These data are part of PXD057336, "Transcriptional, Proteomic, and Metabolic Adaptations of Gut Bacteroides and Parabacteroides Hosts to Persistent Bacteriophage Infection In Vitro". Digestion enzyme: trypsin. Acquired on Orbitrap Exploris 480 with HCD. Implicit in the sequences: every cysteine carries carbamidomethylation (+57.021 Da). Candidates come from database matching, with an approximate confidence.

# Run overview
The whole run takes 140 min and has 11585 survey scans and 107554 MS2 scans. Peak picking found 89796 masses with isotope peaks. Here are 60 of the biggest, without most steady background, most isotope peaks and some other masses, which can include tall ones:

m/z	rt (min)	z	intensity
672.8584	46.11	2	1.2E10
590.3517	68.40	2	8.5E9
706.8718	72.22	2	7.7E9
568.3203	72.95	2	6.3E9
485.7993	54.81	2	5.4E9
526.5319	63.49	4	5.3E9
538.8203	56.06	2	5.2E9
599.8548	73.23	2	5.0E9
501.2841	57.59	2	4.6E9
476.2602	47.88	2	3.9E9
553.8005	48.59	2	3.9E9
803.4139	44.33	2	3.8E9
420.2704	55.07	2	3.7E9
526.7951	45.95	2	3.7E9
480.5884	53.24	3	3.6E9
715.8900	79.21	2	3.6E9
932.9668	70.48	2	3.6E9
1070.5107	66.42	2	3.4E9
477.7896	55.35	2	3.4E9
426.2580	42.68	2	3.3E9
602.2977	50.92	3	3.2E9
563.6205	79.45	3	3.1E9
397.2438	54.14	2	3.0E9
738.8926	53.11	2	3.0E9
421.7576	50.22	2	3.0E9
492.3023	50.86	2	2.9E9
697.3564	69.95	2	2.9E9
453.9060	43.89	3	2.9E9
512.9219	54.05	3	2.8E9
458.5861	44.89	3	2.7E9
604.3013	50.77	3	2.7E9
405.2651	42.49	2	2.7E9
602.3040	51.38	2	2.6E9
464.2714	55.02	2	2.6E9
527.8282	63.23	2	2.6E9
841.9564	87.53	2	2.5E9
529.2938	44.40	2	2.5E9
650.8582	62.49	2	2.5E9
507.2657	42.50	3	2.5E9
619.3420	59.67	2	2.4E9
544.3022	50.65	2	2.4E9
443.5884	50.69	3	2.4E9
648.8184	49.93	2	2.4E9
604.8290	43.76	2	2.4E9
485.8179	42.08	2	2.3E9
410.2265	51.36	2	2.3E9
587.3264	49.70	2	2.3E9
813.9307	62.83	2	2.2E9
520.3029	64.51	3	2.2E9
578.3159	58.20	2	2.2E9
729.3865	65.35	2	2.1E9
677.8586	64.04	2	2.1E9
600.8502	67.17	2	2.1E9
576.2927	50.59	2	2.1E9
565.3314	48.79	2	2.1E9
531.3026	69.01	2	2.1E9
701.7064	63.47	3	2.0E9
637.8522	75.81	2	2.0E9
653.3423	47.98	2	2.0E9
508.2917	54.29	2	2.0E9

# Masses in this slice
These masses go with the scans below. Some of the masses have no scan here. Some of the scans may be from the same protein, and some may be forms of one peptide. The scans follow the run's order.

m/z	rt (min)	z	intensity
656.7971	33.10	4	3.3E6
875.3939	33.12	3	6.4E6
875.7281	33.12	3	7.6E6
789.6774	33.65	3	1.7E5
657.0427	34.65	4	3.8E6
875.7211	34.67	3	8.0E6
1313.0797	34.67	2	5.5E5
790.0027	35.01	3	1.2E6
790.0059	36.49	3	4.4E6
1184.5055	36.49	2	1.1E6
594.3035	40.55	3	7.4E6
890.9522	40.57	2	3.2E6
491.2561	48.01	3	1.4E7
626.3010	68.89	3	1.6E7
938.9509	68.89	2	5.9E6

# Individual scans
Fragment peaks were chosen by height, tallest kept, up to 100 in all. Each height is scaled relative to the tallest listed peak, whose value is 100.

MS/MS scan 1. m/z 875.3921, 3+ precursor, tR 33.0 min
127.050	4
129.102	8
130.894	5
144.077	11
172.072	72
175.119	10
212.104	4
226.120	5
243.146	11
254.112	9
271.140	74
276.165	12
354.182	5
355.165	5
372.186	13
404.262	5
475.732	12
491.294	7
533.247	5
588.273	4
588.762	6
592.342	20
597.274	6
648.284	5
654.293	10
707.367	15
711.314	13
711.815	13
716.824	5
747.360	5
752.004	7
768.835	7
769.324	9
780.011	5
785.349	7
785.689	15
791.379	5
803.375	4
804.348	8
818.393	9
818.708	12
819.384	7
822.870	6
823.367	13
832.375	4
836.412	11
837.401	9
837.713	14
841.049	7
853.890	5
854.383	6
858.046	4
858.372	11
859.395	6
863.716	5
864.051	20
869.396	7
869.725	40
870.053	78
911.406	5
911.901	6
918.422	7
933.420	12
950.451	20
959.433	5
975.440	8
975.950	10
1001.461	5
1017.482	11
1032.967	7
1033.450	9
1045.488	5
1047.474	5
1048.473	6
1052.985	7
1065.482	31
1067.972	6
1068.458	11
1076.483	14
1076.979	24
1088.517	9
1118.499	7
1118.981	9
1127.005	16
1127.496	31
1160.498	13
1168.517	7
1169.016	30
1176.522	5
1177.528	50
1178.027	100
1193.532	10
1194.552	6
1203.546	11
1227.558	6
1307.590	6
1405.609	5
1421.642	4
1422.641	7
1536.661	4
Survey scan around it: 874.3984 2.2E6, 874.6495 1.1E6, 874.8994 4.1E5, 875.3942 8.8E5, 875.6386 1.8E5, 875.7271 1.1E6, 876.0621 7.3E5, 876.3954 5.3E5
Assigned peaks: y1 at 175.119 | y2 at 276.165 | y3 at 404.262 | y4 at 491.294 | y5 at 592.342 | y6 at 707.367 | y6++ at 354.182 | y7 at 836.412 | y8 at 950.451 | y8++ at 475.732 | y9 at 1065.482 | y9++ at 533.247 | y10 at 1193.532 | y10++ at 597.274 | y11 at 1307.590 | y11++ at 654.293 | y12 at 1421.642 | y12++ at 711.314 | y13 at 1536.661 | y13++ at 768.835 | y14++ at 804.348 | y15++ at 853.890 | y16++ at 911.406 | y17++ at 975.440 | y18++ at 1032.967 | y19++ at 1076.483 | y20++ at 1127.005 | y21++ at 1177.528 | y21+++ at 785.349 | b2 at 172.072 | b3 at 271.140 | b4 at 372.186 | b8 at 803.375 | b9 at 918.422 | b10 at 1017.482 | b11 at 1088.517 | b12 at 1203.546 | y7-H2O at 818.393 | y7-NH3 at 819.384 | y8-NH3 at 933.420 | y9-H2O at 1047.474 | y9-NH3 at 1048.473 | y10-NH3 at 1176.522 | y10-H2O++ at 588.273 | y10-NH3++ at 588.762 | y19-NH3++ at 1067.972 | y20-NH3++ at 1118.499 | y21-H2O++ at 1168.517 | y21-NH3++ at 1169.016 | b3-NH3 at 254.112 | b4-NH3 at 355.165 | a2 at 144.077 | a3 at 243.146 | precursor-H2O+++ at 869.396 | precursor-NH3+++ at 869.725 | y12++ isotope at 711.815 | y21+++ isotope at 785.689 | precursor-NH3+++ isotope at 870.053 | y16++ isotope at 911.901 | y17++ isotope at 975.950 | y19++ isotope at 1076.979 | y21++ isotope at 1178.027 | y12 isotope at 1422.641
Suggested sequence: NGVTTSDKDVADNNQDNEDTSKTR
Reliability: firm, 99%

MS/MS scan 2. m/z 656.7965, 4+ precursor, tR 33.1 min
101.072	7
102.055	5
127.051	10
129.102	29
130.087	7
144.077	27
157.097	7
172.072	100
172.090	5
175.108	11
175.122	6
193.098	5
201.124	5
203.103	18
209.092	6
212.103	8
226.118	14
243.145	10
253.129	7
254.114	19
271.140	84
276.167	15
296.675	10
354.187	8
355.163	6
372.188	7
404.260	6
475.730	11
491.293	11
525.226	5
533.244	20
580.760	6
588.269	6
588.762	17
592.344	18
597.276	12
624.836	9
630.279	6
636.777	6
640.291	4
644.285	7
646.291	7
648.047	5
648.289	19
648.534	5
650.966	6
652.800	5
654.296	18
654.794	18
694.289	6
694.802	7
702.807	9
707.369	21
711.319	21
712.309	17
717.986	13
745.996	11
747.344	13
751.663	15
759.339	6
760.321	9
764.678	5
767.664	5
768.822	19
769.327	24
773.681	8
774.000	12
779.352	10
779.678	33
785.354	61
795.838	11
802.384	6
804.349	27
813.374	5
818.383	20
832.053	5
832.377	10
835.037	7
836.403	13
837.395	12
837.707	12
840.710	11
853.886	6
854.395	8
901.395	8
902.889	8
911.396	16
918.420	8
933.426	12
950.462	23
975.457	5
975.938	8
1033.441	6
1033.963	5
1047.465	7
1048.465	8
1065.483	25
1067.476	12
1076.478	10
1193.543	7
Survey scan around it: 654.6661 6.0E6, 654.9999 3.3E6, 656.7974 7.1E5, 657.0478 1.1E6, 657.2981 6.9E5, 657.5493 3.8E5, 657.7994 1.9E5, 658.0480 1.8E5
Same neutral mass as scan 1, at another charge and at about the same time. Recurring here: scan 1's y12++, y13++, y14++, y15++, y16++, y17++, y19++ and y21+++.
Assigned peaks: y1 at 175.122 | y2 at 276.167 | y3 at 404.260 | y4 at 491.293 | y5 at 592.344 | y5++ at 296.675 | y6 at 707.369 | y6++ at 354.187 | y7 at 836.403 | y8 at 950.462 | y8++ at 475.730 | y9 at 1065.483 | y9++ at 533.244 | y10 at 1193.543 | y10++ at 597.276 | y11++ at 654.296 | y12++ at 711.319 | y13++ at 768.822 | y14++ at 804.349 | y15++ at 853.886 | y16++ at 911.396 | y17++ at 975.457 | y19++ at 1076.478 | y19+++ at 717.986 | y20+++ at 751.663 | y21+++ at 785.354 | y22+++ at 818.383 | b2 at 172.072 | b3 at 271.140 | b4 at 372.188 | b9 at 918.420 | y8-NH3 at 933.426 | y9-H2O at 1047.465 | y9-NH3 at 1048.465 | y10-H2O++ at 588.269 | y10-NH3++ at 588.762 | y12-NH3++ at 702.807 | y13-NH3++ at 760.321 | y14-NH3++ at 795.838 | y16-NH3++ at 902.889 | y19-H2O++ at 1067.476 | b3-H2O at 253.129 | b3-NH3 at 254.114 | b4-NH3 at 355.163 | b9-NH3 at 901.395 | a2 at 144.077 | a3 at 243.145 | int(GV-CO) at 129.102 | int(GV) at 157.097 | int(TT-CO) at 175.108 | int(VT) at 201.124 | int(TT) at 203.103 | imm. Q at 101.072 | imm. E at 102.055 | y11++ isotope at 654.794 | y13++ isotope at 769.327 | y15++ isotope at 854.395
Suggested sequence: NGVTTSDKDVADNNQDNEDTSKTR
Reliability: firm, 99%

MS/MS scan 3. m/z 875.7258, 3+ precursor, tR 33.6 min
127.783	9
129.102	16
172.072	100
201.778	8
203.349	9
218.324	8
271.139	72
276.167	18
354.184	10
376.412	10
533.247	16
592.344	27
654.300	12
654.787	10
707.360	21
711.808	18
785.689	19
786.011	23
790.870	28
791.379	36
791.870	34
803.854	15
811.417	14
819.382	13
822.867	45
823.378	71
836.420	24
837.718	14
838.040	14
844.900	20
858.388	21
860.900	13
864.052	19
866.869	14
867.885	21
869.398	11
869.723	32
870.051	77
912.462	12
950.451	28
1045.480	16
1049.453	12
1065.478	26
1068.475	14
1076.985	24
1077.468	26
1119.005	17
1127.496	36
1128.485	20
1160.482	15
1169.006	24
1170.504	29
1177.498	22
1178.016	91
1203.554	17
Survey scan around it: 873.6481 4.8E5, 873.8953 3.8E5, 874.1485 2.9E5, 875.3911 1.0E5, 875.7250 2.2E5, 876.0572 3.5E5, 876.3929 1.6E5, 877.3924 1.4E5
Assigned peaks: y2 at 276.167 | y5 at 592.344 | y6 at 707.360 | y6++ at 354.184 | y7 at 836.420 | y8 at 950.451 | y9 at 1065.478 | y9++ at 533.247 | y11++ at 654.787 | y12++ at 711.808 | y19++ at 1076.985 | y20++ at 1127.496 | y21++ at 1178.016 | b2 at 172.072 | b3 at 271.139 | b12 at 1203.554 | y7-NH3 at 819.382 | y21-H2O++ at 1169.006 | precursor-H2O+++ at 869.723 | precursor-NH3+++ at 870.051
Suggested sequence: NGVTTSDKDVADNN(deam)QDNEDTSKTR
Reliability: speculative, 35%
Other candidates: NGVTTSDKDVADN(deam)NQDNEDTSKTR [speculative, 35%]; NGVTTSDKDVADNNQ(deam)DNEDTSKTR [speculative, 30%]

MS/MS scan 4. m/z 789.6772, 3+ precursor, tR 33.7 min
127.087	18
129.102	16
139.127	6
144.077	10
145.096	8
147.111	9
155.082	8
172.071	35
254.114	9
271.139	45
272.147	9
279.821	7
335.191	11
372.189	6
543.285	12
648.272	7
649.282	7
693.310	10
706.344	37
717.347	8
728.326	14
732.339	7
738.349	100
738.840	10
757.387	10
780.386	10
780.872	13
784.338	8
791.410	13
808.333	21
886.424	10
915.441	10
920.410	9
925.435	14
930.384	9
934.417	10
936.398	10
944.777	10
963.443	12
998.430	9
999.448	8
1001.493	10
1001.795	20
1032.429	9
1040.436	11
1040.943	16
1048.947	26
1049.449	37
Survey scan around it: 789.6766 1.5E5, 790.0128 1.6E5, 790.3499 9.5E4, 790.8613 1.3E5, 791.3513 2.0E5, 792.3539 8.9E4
Relative to scan 1, this peptide measures about 257.14 Da lighter. Recurring here: scan 1's b2, b3 and b4. Shifted by that mass, divided by the ion's charge: scan 1's y5 to 335.191 (y3 here), y8 to 693.310 (y6 here), y9 to 808.333 (y7 here), y10 to 936.398 (y8 here), y20++ to 998.430 (y18++ here).
Assigned peaks: y1 at 147.111 | y3 at 335.191 | y6 at 693.310 | y7 at 808.333 | y8 at 936.398 | y18++ at 998.430 | y19++ at 1048.947 | b2 at 172.071 | b3 at 271.139 | b4 at 372.189 | y1-H2O at 129.102 | y9-H2O at 1032.429 | y19-NH3++ at 1040.436 | b3-NH3 at 254.114 | a2 at 144.077 | y19-NH3++ isotope at 1040.943 | y19++ isotope at 1049.449
Suggested sequence: NGVTTSDKDVADNNQDNEDTSK
Reliability: good, 90%

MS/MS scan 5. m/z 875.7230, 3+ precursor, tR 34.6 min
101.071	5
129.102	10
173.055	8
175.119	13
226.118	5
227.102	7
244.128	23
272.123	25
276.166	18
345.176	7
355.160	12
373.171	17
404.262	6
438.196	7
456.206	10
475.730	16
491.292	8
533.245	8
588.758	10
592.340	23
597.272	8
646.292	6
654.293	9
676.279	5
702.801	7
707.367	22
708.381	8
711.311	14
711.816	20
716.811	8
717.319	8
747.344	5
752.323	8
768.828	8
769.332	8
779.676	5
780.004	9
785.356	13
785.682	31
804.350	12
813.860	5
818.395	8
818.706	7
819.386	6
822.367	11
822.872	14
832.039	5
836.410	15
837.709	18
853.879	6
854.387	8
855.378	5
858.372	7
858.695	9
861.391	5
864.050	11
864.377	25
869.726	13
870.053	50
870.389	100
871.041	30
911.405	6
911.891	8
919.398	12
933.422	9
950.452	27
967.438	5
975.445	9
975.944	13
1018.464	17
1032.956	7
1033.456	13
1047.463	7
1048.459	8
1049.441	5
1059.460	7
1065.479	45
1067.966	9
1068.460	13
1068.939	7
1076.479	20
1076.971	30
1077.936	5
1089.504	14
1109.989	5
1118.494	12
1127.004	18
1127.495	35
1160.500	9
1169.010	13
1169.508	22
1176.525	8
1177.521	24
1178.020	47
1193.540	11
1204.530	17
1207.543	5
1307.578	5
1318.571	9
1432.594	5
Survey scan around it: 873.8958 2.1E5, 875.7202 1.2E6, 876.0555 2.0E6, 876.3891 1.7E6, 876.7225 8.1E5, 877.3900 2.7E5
Compared with scan 2, the neutral mass is about 0.99 Da heavier. The peaks in common include that scan's y10++, y11++, y12++, y13++, y14++, y15++, y17++ and y19++. Moved by the same mass: scan 2's b3 to 272.123, b4 to 373.171, b9 to 919.398.
Assigned peaks: y1 at 175.119 | y2 at 276.166 | y3 at 404.262 | y4 at 491.292 | y5 at 592.340 | y6 at 707.367 | y7 at 836.410 | y8 at 950.452 | y8++ at 475.730 | y9 at 1065.479 | y9++ at 533.245 | y10 at 1193.540 | y10++ at 597.272 | y11 at 1307.578 | y11++ at 654.293 | y12++ at 711.311 | y13++ at 768.828 | y14++ at 804.350 | y15++ at 853.879 | y17++ at 975.445 | y18++ at 1032.956 | y19++ at 1076.479 | y20++ at 1127.004 | y21++ at 1177.521 | b2 at 173.055 | b3 at 272.123 | b4 at 373.171 | b7 at 676.279 | b9 at 919.398 | b10 at 1018.464 | b11 at 1089.504 | b12 at 1204.530 | b13 at 1318.571 | b14++ at 716.811 | y7-H2O at 818.395 | y7-NH3 at 819.386 | y8-NH3 at 933.422 | y9-H2O at 1047.463 | y9-NH3 at 1048.459 | y10-NH3++ at 588.758 | y12-NH3++ at 702.801 | y19-NH3++ at 1067.966 | y21-NH3++ at 1169.010 | b4-H2O at 355.160 | b5-H2O at 456.206 | a3 at 244.128 | a4 at 345.176 | imm. Q at 101.071 | y12++ isotope at 711.816 | y13++ isotope at 769.332 | y15++ isotope at 854.387 | y17++ isotope at 975.944 | y18++ isotope at 1033.456 | y19-NH3++ isotope at 1068.460 | y19++ isotope at 1076.971 | y20++ isotope at 1127.495 | y21-NH3++ isotope at 1169.508 | y21++ isotope at 1178.020
Suggested sequence: N(deam)GVTTSDKDVADNNQDNEDTSKTR
Reliability: firm, 99%

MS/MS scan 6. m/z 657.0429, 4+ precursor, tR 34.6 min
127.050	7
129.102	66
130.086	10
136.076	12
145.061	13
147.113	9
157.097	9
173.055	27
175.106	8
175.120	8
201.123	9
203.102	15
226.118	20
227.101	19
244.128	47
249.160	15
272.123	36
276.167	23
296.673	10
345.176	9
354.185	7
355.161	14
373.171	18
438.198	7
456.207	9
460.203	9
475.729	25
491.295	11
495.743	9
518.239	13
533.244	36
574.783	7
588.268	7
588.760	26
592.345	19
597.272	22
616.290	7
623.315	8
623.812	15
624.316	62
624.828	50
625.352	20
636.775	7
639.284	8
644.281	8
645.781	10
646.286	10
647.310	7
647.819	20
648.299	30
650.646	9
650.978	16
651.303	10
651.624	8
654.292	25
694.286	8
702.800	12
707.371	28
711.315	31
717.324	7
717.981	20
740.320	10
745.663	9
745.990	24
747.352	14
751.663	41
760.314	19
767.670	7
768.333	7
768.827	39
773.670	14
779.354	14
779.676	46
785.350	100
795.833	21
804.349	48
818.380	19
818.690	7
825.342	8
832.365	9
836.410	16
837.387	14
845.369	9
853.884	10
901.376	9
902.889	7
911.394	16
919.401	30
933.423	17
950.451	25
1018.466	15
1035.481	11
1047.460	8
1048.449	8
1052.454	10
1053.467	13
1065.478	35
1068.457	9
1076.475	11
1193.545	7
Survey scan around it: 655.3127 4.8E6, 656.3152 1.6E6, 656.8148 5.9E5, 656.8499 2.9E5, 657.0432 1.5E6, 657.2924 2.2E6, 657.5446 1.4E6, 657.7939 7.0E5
Same neutral mass as scan 5, in a different charge state and at about the same time. Recurring here: that scan's y10, y10++, y11++, y12++, y13++, y14++, y15++ and y19++.
Assigned peaks: y1 at 175.120 | y2 at 276.167 | y4 at 491.295 | y5 at 592.345 | y5++ at 296.673 | y6 at 707.371 | y6++ at 354.185 | y7 at 836.410 | y8 at 950.451 | y8++ at 475.729 | y9 at 1065.478 | y9++ at 533.244 | y10 at 1193.545 | y10++ at 597.272 | y11++ at 654.292 | y12++ at 711.315 | y13++ at 768.827 | y14++ at 804.349 | y15++ at 853.884 | y16++ at 911.394 | y19++ at 1076.475 | y19+++ at 717.981 | y20+++ at 751.663 | y21+++ at 785.350 | y22+++ at 818.380 | y23+++ at 837.387 | b2 at 173.055 | b3 at 272.123 | b4 at 373.171 | b9 at 919.401 | b9++ at 460.203 | b10 at 1018.466 | y6-H2O++ at 345.176 | y8-NH3 at 933.423 | y9-H2O at 1047.460 | y9-NH3 at 1048.449 | y10-H2O++ at 588.268 | y10-NH3++ at 588.760 | y11-NH3++ at 645.781 | y12-NH3++ at 702.800 | y13-NH3++ at 760.314 | y14-NH3++ at 795.833 | y15-NH3++ at 845.369 | y16-NH3++ at 902.889 | b4-H2O at 355.161 | b5-H2O at 456.207 | b9-H2O at 901.376 | a2 at 145.061 | a3 at 244.128 | int(GV-CO) at 129.102 | int(GV) at 157.097 | int(TT-CO) at 175.106 | int(VT) at 201.123 | int(TT) at 203.102 | y11-NH3++ isotope at 646.286
Suggested sequence: N(deam)GVTTSDKDVADNNQDNEDTSKTR
Reliability: firm, 98%

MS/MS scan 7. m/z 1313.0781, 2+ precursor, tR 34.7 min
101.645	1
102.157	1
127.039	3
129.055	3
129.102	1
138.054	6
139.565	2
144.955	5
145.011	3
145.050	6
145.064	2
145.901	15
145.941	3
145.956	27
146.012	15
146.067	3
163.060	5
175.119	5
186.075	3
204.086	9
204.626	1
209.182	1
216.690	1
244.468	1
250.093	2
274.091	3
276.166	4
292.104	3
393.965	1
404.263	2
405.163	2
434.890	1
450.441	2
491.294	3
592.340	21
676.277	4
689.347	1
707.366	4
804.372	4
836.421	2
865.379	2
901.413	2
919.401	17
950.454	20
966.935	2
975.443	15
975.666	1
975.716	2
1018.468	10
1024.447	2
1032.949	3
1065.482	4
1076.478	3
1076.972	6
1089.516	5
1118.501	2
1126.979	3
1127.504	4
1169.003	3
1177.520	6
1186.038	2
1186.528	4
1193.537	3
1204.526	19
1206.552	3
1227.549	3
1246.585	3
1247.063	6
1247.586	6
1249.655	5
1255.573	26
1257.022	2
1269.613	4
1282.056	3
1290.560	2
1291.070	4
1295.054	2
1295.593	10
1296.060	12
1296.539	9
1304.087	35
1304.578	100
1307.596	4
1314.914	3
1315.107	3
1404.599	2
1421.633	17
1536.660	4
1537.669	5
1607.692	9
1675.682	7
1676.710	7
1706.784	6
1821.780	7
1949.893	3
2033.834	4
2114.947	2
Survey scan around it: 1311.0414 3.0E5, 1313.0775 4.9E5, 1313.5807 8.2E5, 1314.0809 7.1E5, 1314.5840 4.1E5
The same neutral mass as scan 6, at another charge and at about the same time. The peaks in common include that scan's y4, y5, y6, y7, y8, y9, y10 and y19++.
Assigned peaks: y1 at 175.119 | y2 at 276.166 | y3 at 404.263 | y4 at 491.294 | y5 at 592.340 | y6 at 707.366 | y7 at 836.421 | y8 at 950.454 | y9 at 1065.482 | y10 at 1193.537 | y11 at 1307.596 | y12 at 1421.633 | y13 at 1536.660 | y14 at 1607.692 | y15 at 1706.784 | y16 at 1821.780 | y17 at 1949.893 | y17++ at 975.443 | y18++ at 1032.949 | y19++ at 1076.478 | y20++ at 1126.979 | y21++ at 1177.520 | y23++ at 1255.573 | b7 at 676.277 | b8 at 804.372 | b9 at 919.401 | b10 at 1018.468 | b11 at 1089.516 | b12 at 1204.526 | b16 at 1675.682 | b19 at 2033.834 | y6-H2O at 689.347 | y11-NH3 at 1290.560 | y12-NH3 at 1404.599 | y17-NH3++ at 966.935 | y18-NH3++ at 1024.447 | y20-NH3++ at 1118.501 | y21-NH3++ at 1169.003 | y23-NH3++ at 1247.063 | b12-H2O at 1186.528 | precursor-H2O++ at 1304.087 | precursor-NH3++ at 1304.578 | int(TTSD) at 405.163 | y19++ isotope at 1076.972 | y13 isotope at 1537.669
Suggested sequence: N(deam)GVTTSDKDVADNNQDNEDTSKTR
Reliability: firm, 98%

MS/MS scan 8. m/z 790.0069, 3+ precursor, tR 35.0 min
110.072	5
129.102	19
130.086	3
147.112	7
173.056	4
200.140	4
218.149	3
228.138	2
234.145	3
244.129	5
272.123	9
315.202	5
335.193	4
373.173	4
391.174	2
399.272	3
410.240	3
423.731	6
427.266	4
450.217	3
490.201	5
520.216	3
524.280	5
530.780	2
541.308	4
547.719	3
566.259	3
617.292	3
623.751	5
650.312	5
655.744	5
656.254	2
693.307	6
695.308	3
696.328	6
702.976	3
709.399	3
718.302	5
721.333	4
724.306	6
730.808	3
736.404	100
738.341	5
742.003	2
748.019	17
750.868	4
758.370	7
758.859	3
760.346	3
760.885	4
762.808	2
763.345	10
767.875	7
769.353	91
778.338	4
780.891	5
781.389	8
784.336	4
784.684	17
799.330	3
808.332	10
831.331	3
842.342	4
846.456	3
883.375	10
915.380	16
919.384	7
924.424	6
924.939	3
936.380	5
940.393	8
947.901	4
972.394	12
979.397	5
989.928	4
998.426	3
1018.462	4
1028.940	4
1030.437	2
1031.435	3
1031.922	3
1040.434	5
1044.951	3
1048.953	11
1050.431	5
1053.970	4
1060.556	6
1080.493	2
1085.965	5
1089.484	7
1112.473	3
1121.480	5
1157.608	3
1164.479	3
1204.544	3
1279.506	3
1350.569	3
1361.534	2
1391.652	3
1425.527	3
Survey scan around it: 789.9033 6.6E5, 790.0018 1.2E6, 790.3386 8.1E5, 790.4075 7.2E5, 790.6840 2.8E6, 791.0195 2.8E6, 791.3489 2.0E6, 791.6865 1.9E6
Relative to scan 4, this peptide measures about 0.99 Da heavier. The peaks in common include that scan's y1, y3, y6, y7, y8, y18++ and y19++. Moved by the same mass: that scan's b2 to 173.056, b3 to 272.123, b4 to 373.173.
Assigned peaks: y1 at 147.112 | y2 at 234.145 | y3 at 335.193 | y4 at 450.217 | y6 at 693.307 | y7 at 808.332 | y8 at 936.380 | y9 at 1050.431 | y10 at 1164.479 | y11 at 1279.506 | y17++ at 947.901 | y18++ at 998.426 | y19++ at 1048.953 | b2 at 173.056 | b3 at 272.123 | b4 at 373.173 | b10 at 1018.462 | b12 at 1204.544 | y1-H2O at 129.102 | y1-NH3 at 130.086 | y19-NH3++ at 1040.434 | y20-H2O++ at 1089.484 | a3 at 244.129 | precursor-NH3+++ at 784.336
Suggested sequence: N(deam)GVTTSDKDVADNNQDNEDTSK
Reliability: good, 95%

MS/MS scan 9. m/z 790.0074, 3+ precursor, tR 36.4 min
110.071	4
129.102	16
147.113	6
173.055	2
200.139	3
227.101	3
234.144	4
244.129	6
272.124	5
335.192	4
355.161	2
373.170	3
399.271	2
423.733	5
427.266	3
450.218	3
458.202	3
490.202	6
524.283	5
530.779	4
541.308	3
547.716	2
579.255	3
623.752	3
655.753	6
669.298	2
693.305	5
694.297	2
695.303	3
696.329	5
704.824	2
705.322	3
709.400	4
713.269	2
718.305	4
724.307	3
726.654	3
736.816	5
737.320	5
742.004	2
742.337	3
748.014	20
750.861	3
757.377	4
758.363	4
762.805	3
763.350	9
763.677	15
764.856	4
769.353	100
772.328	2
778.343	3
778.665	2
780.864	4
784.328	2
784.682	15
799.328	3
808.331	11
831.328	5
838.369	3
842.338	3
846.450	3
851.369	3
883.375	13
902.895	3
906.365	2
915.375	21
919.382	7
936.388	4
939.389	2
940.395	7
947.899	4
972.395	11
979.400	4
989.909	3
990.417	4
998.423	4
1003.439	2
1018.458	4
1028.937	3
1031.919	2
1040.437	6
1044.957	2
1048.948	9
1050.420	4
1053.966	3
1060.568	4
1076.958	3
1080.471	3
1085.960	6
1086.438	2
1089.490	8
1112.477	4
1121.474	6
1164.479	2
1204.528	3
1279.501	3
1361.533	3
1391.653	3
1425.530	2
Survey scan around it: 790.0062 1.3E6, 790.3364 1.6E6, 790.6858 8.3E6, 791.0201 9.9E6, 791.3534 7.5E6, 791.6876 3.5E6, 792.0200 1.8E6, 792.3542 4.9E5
The same precursor as scan 8. Recurring here: that scan's y7, y8, y9, y10, y11, y17++, y18++ and y19++.
Assigned peaks: y1 at 147.113 | y2 at 234.144 | y3 at 335.192 | y4 at 450.218 | y5 at 579.255 | y6 at 693.305 | y7 at 808.331 | y8 at 936.388 | y9 at 1050.420 | y10 at 1164.479 | y11 at 1279.501 | y17++ at 947.899 | y18++ at 998.423 | y19++ at 1048.948 | b2 at 173.055 | b3 at 272.124 | b4 at 373.170 | b10 at 1018.458 | b11 at 1089.490 | b12 at 1204.528 | y1-H2O at 129.102 | y17-NH3++ at 939.389 | y18-NH3++ at 989.909 | y19-NH3++ at 1040.437 | b4-H2O at 355.161 | b15-NH3++ at 772.328 | a3 at 244.129 | precursor-NH3+++ at 784.328 | y18-NH3++ isotope at 990.417
Suggested sequence: N(deam)GVTTSDKDVADNNQDNEDTSK
Reliability: firm, 98%

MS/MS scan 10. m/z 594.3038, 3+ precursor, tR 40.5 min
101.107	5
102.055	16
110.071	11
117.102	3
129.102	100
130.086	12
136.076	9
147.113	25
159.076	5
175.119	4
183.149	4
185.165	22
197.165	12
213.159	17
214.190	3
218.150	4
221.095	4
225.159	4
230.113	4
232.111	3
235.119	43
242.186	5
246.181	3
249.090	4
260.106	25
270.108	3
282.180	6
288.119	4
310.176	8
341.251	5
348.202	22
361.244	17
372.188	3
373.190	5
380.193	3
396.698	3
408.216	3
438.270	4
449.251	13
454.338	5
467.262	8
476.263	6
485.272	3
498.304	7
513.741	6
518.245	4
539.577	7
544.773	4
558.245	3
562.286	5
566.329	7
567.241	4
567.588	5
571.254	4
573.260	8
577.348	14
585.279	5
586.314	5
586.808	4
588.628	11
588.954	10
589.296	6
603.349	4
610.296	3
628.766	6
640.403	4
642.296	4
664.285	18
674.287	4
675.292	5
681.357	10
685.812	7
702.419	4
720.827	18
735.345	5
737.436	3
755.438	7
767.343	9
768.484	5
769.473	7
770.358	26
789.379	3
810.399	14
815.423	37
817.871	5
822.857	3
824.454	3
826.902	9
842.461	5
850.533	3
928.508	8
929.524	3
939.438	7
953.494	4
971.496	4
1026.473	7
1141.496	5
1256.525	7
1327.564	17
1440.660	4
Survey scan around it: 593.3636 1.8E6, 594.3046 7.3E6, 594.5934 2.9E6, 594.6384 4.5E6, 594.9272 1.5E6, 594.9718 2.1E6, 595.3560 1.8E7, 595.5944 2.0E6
Assigned peaks: y1 at 147.113 | y2 at 310.176 | y3 at 438.270 | y4 at 566.329 | y5 at 681.357 | y6 at 810.399 | y7 at 939.438 | y8 at 1026.473 | y8++ at 513.741 | y9 at 1141.496 | y9++ at 571.254 | y10 at 1256.525 | y10++ at 628.766 | y11 at 1327.564 | y11++ at 664.285 | y12++ at 720.827 | y13++ at 770.358 | y14++ at 826.902 | b2 at 242.186 | b3 at 341.251 | b4 at 454.338 | b6 at 640.403 | b8 at 842.461 | b9 at 971.496 | y1-H2O at 129.102 | y1-NH3 at 130.086 | y6-H2O++ at 396.698 | b2-NH3 at 225.159 | b8-H2O at 824.454 | b9-H2O at 953.494 | a1 at 101.107 | a2 at 214.190 | precursor-NH3+++ at 588.628 | imm. E at 102.055 | imm. Y at 136.076
Suggested sequence: KIVIADDSEEDQKYK
Reliability: firm, 99%
Probable co-eluting peptide: SAAAALVGAEKAK/2 at m/z 593.84, with b2 at 159.076 | y2 at 218.150 | b3 at 230.113 | b5 at 372.188 | b6 at 485.272 | y6 at 603.349

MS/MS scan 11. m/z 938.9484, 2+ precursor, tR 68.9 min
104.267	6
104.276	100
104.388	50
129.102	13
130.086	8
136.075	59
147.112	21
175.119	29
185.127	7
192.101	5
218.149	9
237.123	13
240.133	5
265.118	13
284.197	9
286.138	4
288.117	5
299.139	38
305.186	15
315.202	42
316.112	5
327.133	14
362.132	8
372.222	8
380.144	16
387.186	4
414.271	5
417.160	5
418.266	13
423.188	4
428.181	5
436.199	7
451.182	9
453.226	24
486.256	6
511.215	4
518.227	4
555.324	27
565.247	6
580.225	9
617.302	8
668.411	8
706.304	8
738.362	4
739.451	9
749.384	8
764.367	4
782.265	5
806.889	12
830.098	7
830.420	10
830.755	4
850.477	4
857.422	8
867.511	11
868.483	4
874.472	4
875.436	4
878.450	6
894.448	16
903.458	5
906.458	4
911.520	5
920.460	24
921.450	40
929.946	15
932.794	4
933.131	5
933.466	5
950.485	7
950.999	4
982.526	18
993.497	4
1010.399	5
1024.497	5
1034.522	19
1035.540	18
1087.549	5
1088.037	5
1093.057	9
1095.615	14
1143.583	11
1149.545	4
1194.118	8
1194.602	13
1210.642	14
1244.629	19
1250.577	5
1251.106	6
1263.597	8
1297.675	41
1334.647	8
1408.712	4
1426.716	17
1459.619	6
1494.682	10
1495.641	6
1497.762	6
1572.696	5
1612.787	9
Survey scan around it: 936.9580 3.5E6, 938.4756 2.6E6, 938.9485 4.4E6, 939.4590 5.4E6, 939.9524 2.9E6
Assigned peaks: y1 at 147.112 | y2 at 218.149 | y3 at 305.186 | y4 at 418.266 | y5 at 555.324 | y6 at 668.411 | y7 at 739.451 | y8 at 867.511 | y9 at 982.526 | y10 at 1095.615 | y11 at 1210.642 | y12 at 1297.675 | y13 at 1426.716 | y14 at 1497.762 | y14++ at 749.384 | y15 at 1612.787 | y15++ at 806.889 | y16++ at 857.422 | b2 at 265.118 | b3 at 380.144 | b4 at 451.182 | b5 at 580.225 | b9 at 1010.399 | b13 at 1459.619 | b14 at 1572.696 | y1-H2O at 129.102 | y1-NH3 at 130.086 | y8-NH3 at 850.477 | y13-H2O at 1408.712 | b3-H2O at 362.132 | a2 at 237.123 | a4 at 423.188 | precursor-H2O++ at 929.946 | int(TDA) at 288.117 | int(DAE) at 316.112 | int(TDAE) at 417.160 | imm. Y at 136.075
Suggested sequence: YTDAESDLDQAIHLSAK
Reliability: firm, 99%

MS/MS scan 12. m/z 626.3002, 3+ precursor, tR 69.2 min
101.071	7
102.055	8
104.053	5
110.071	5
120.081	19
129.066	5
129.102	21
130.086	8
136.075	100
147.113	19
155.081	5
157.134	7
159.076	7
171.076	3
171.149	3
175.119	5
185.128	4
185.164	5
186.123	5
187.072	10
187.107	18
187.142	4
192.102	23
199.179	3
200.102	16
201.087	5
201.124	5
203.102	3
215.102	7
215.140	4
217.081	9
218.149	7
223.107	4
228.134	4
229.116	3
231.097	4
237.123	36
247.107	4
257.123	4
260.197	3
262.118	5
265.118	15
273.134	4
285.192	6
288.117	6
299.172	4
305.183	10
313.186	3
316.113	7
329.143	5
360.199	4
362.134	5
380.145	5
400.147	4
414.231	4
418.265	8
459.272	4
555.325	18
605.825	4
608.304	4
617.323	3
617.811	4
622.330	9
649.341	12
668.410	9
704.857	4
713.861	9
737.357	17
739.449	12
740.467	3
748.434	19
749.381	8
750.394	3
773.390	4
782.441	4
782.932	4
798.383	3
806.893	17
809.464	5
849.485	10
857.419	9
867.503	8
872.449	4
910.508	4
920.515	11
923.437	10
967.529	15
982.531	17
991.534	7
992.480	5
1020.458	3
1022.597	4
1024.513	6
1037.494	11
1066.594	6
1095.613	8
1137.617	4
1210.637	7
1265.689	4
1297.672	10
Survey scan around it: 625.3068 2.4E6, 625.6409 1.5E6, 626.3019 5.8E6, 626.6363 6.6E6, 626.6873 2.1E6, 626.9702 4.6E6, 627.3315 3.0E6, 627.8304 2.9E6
Same neutral mass as scan 11, at another charge and at about the same time. Shared peaks include that scan's y8, y9, y10, y11, y12, y14++, y15++ and y16++.
Assigned peaks: y1 at 147.113 | y2 at 218.149 | y3 at 305.183 | y4 at 418.265 | y5 at 555.325 | y6 at 668.410 | y7 at 739.449 | y8 at 867.503 | y9 at 982.531 | y10 at 1095.613 | y11 at 1210.637 | y11++ at 605.825 | y12 at 1297.672 | y12++ at 649.341 | y13++ at 713.861 | y14++ at 749.381 | y15++ at 806.893 | y16++ at 857.419 | b2 at 265.118 | b3 at 380.145 | y1-H2O at 129.102 | y1-NH3 at 130.086 | y2-NH3 at 201.124 | y13-H2O++ at 704.857 | y15-NH3++ at 798.383 | b2-H2O at 247.107 | b3-H2O at 362.134 | a2 at 237.123 | int(AI-CO) at 157.134 | int(SA) at 159.076 | int(AI) at 185.128 | int(DA) at 187.072 | int(QA) at 200.102 | int(AE) at 201.087 | int(TD) at 217.081 | int(DL) at 229.116 | int(TDA) at 288.117 | int(QAI) at 313.186 | int(DAE) at 316.113 | imm. Q at 101.071 | imm. E at 102.055 | imm. H at 110.071 | imm. Y at 136.075
Suggested sequence: YTDAESDLDQAIHLSAK
Reliability: firm, 99%
Probable co-eluting peptide: DVNWDYVQGR/2 at m/z 626.29, with y1 at 175.119 | b2 at 215.102 | b3 at 329.143 | y3 at 360.199 | y5 at 622.330 | y6 at 737.357 | y7 at 923.437

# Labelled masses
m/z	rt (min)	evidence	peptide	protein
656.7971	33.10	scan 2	NGVTTSDKDVADNNQDNEDTSKTR	Tetratricopeptide repeat protein (A0A414LL25)
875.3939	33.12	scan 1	NGVTTSDKDVADNNQDNEDTSKTR	Tetratricopeptide repeat protein (A0A414LL25)
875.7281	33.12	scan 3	NGVTTSDKDVADNN(deam)QDNEDTSKTR (site uncertain)	Tetratricopeptide repeat protein (A0A414LL25)
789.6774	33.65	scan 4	NGVTTSDKDVADNNQDNEDTSK	Tetratricopeptide repeat protein (A0A414LL25)
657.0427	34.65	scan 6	N(deam)GVTTSDKDVADNNQDNEDTSKTR	Tetratricopeptide repeat protein (A0A414LL25)
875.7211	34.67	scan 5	N(deam)GVTTSDKDVADNNQDNEDTSKTR	Tetratricopeptide repeat protein (A0A414LL25)
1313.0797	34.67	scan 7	N(deam)GVTTSDKDVADNNQDNEDTSKTR	Tetratricopeptide repeat protein (A0A414LL25)
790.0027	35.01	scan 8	N(deam)GVTTSDKDVADNNQDNEDTSK	Tetratricopeptide repeat protein (A0A414LL25)
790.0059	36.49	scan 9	N(deam)GVTTSDKDVADNNQDNEDTSK	Tetratricopeptide repeat protein (A0A414LL25)
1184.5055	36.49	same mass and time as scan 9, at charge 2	N(deam)GVTTSDKDVADNNQDNEDTSK	Tetratricopeptide repeat protein (A0A414LL25)
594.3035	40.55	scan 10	KIVIADDSEEDQKYK	Tetratricopeptide repeat protein (A0A414LL25)
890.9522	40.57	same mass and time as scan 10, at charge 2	KIVIADDSEEDQKYK	Tetratricopeptide repeat protein (A0A414LL25)
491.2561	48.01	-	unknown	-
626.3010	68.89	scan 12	YTDAESDLDQAIHLSAK	Tetratricopeptide repeat protein (A0A414LL25)
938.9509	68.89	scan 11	YTDAESDLDQAIHLSAK	Tetratricopeptide repeat protein (A0A414LL25)

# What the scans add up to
- Scans 1, 2, 3, 4, 5, 6, 7, 8, 9, 10, 11 and 12: 4 peptides of Tetratricopeptide repeat protein (DW712_01200, A0A414LL25, Bacteroides intestinalis). These scans cover residues 208-224, 363-386 and 398-412 of its 678 residues.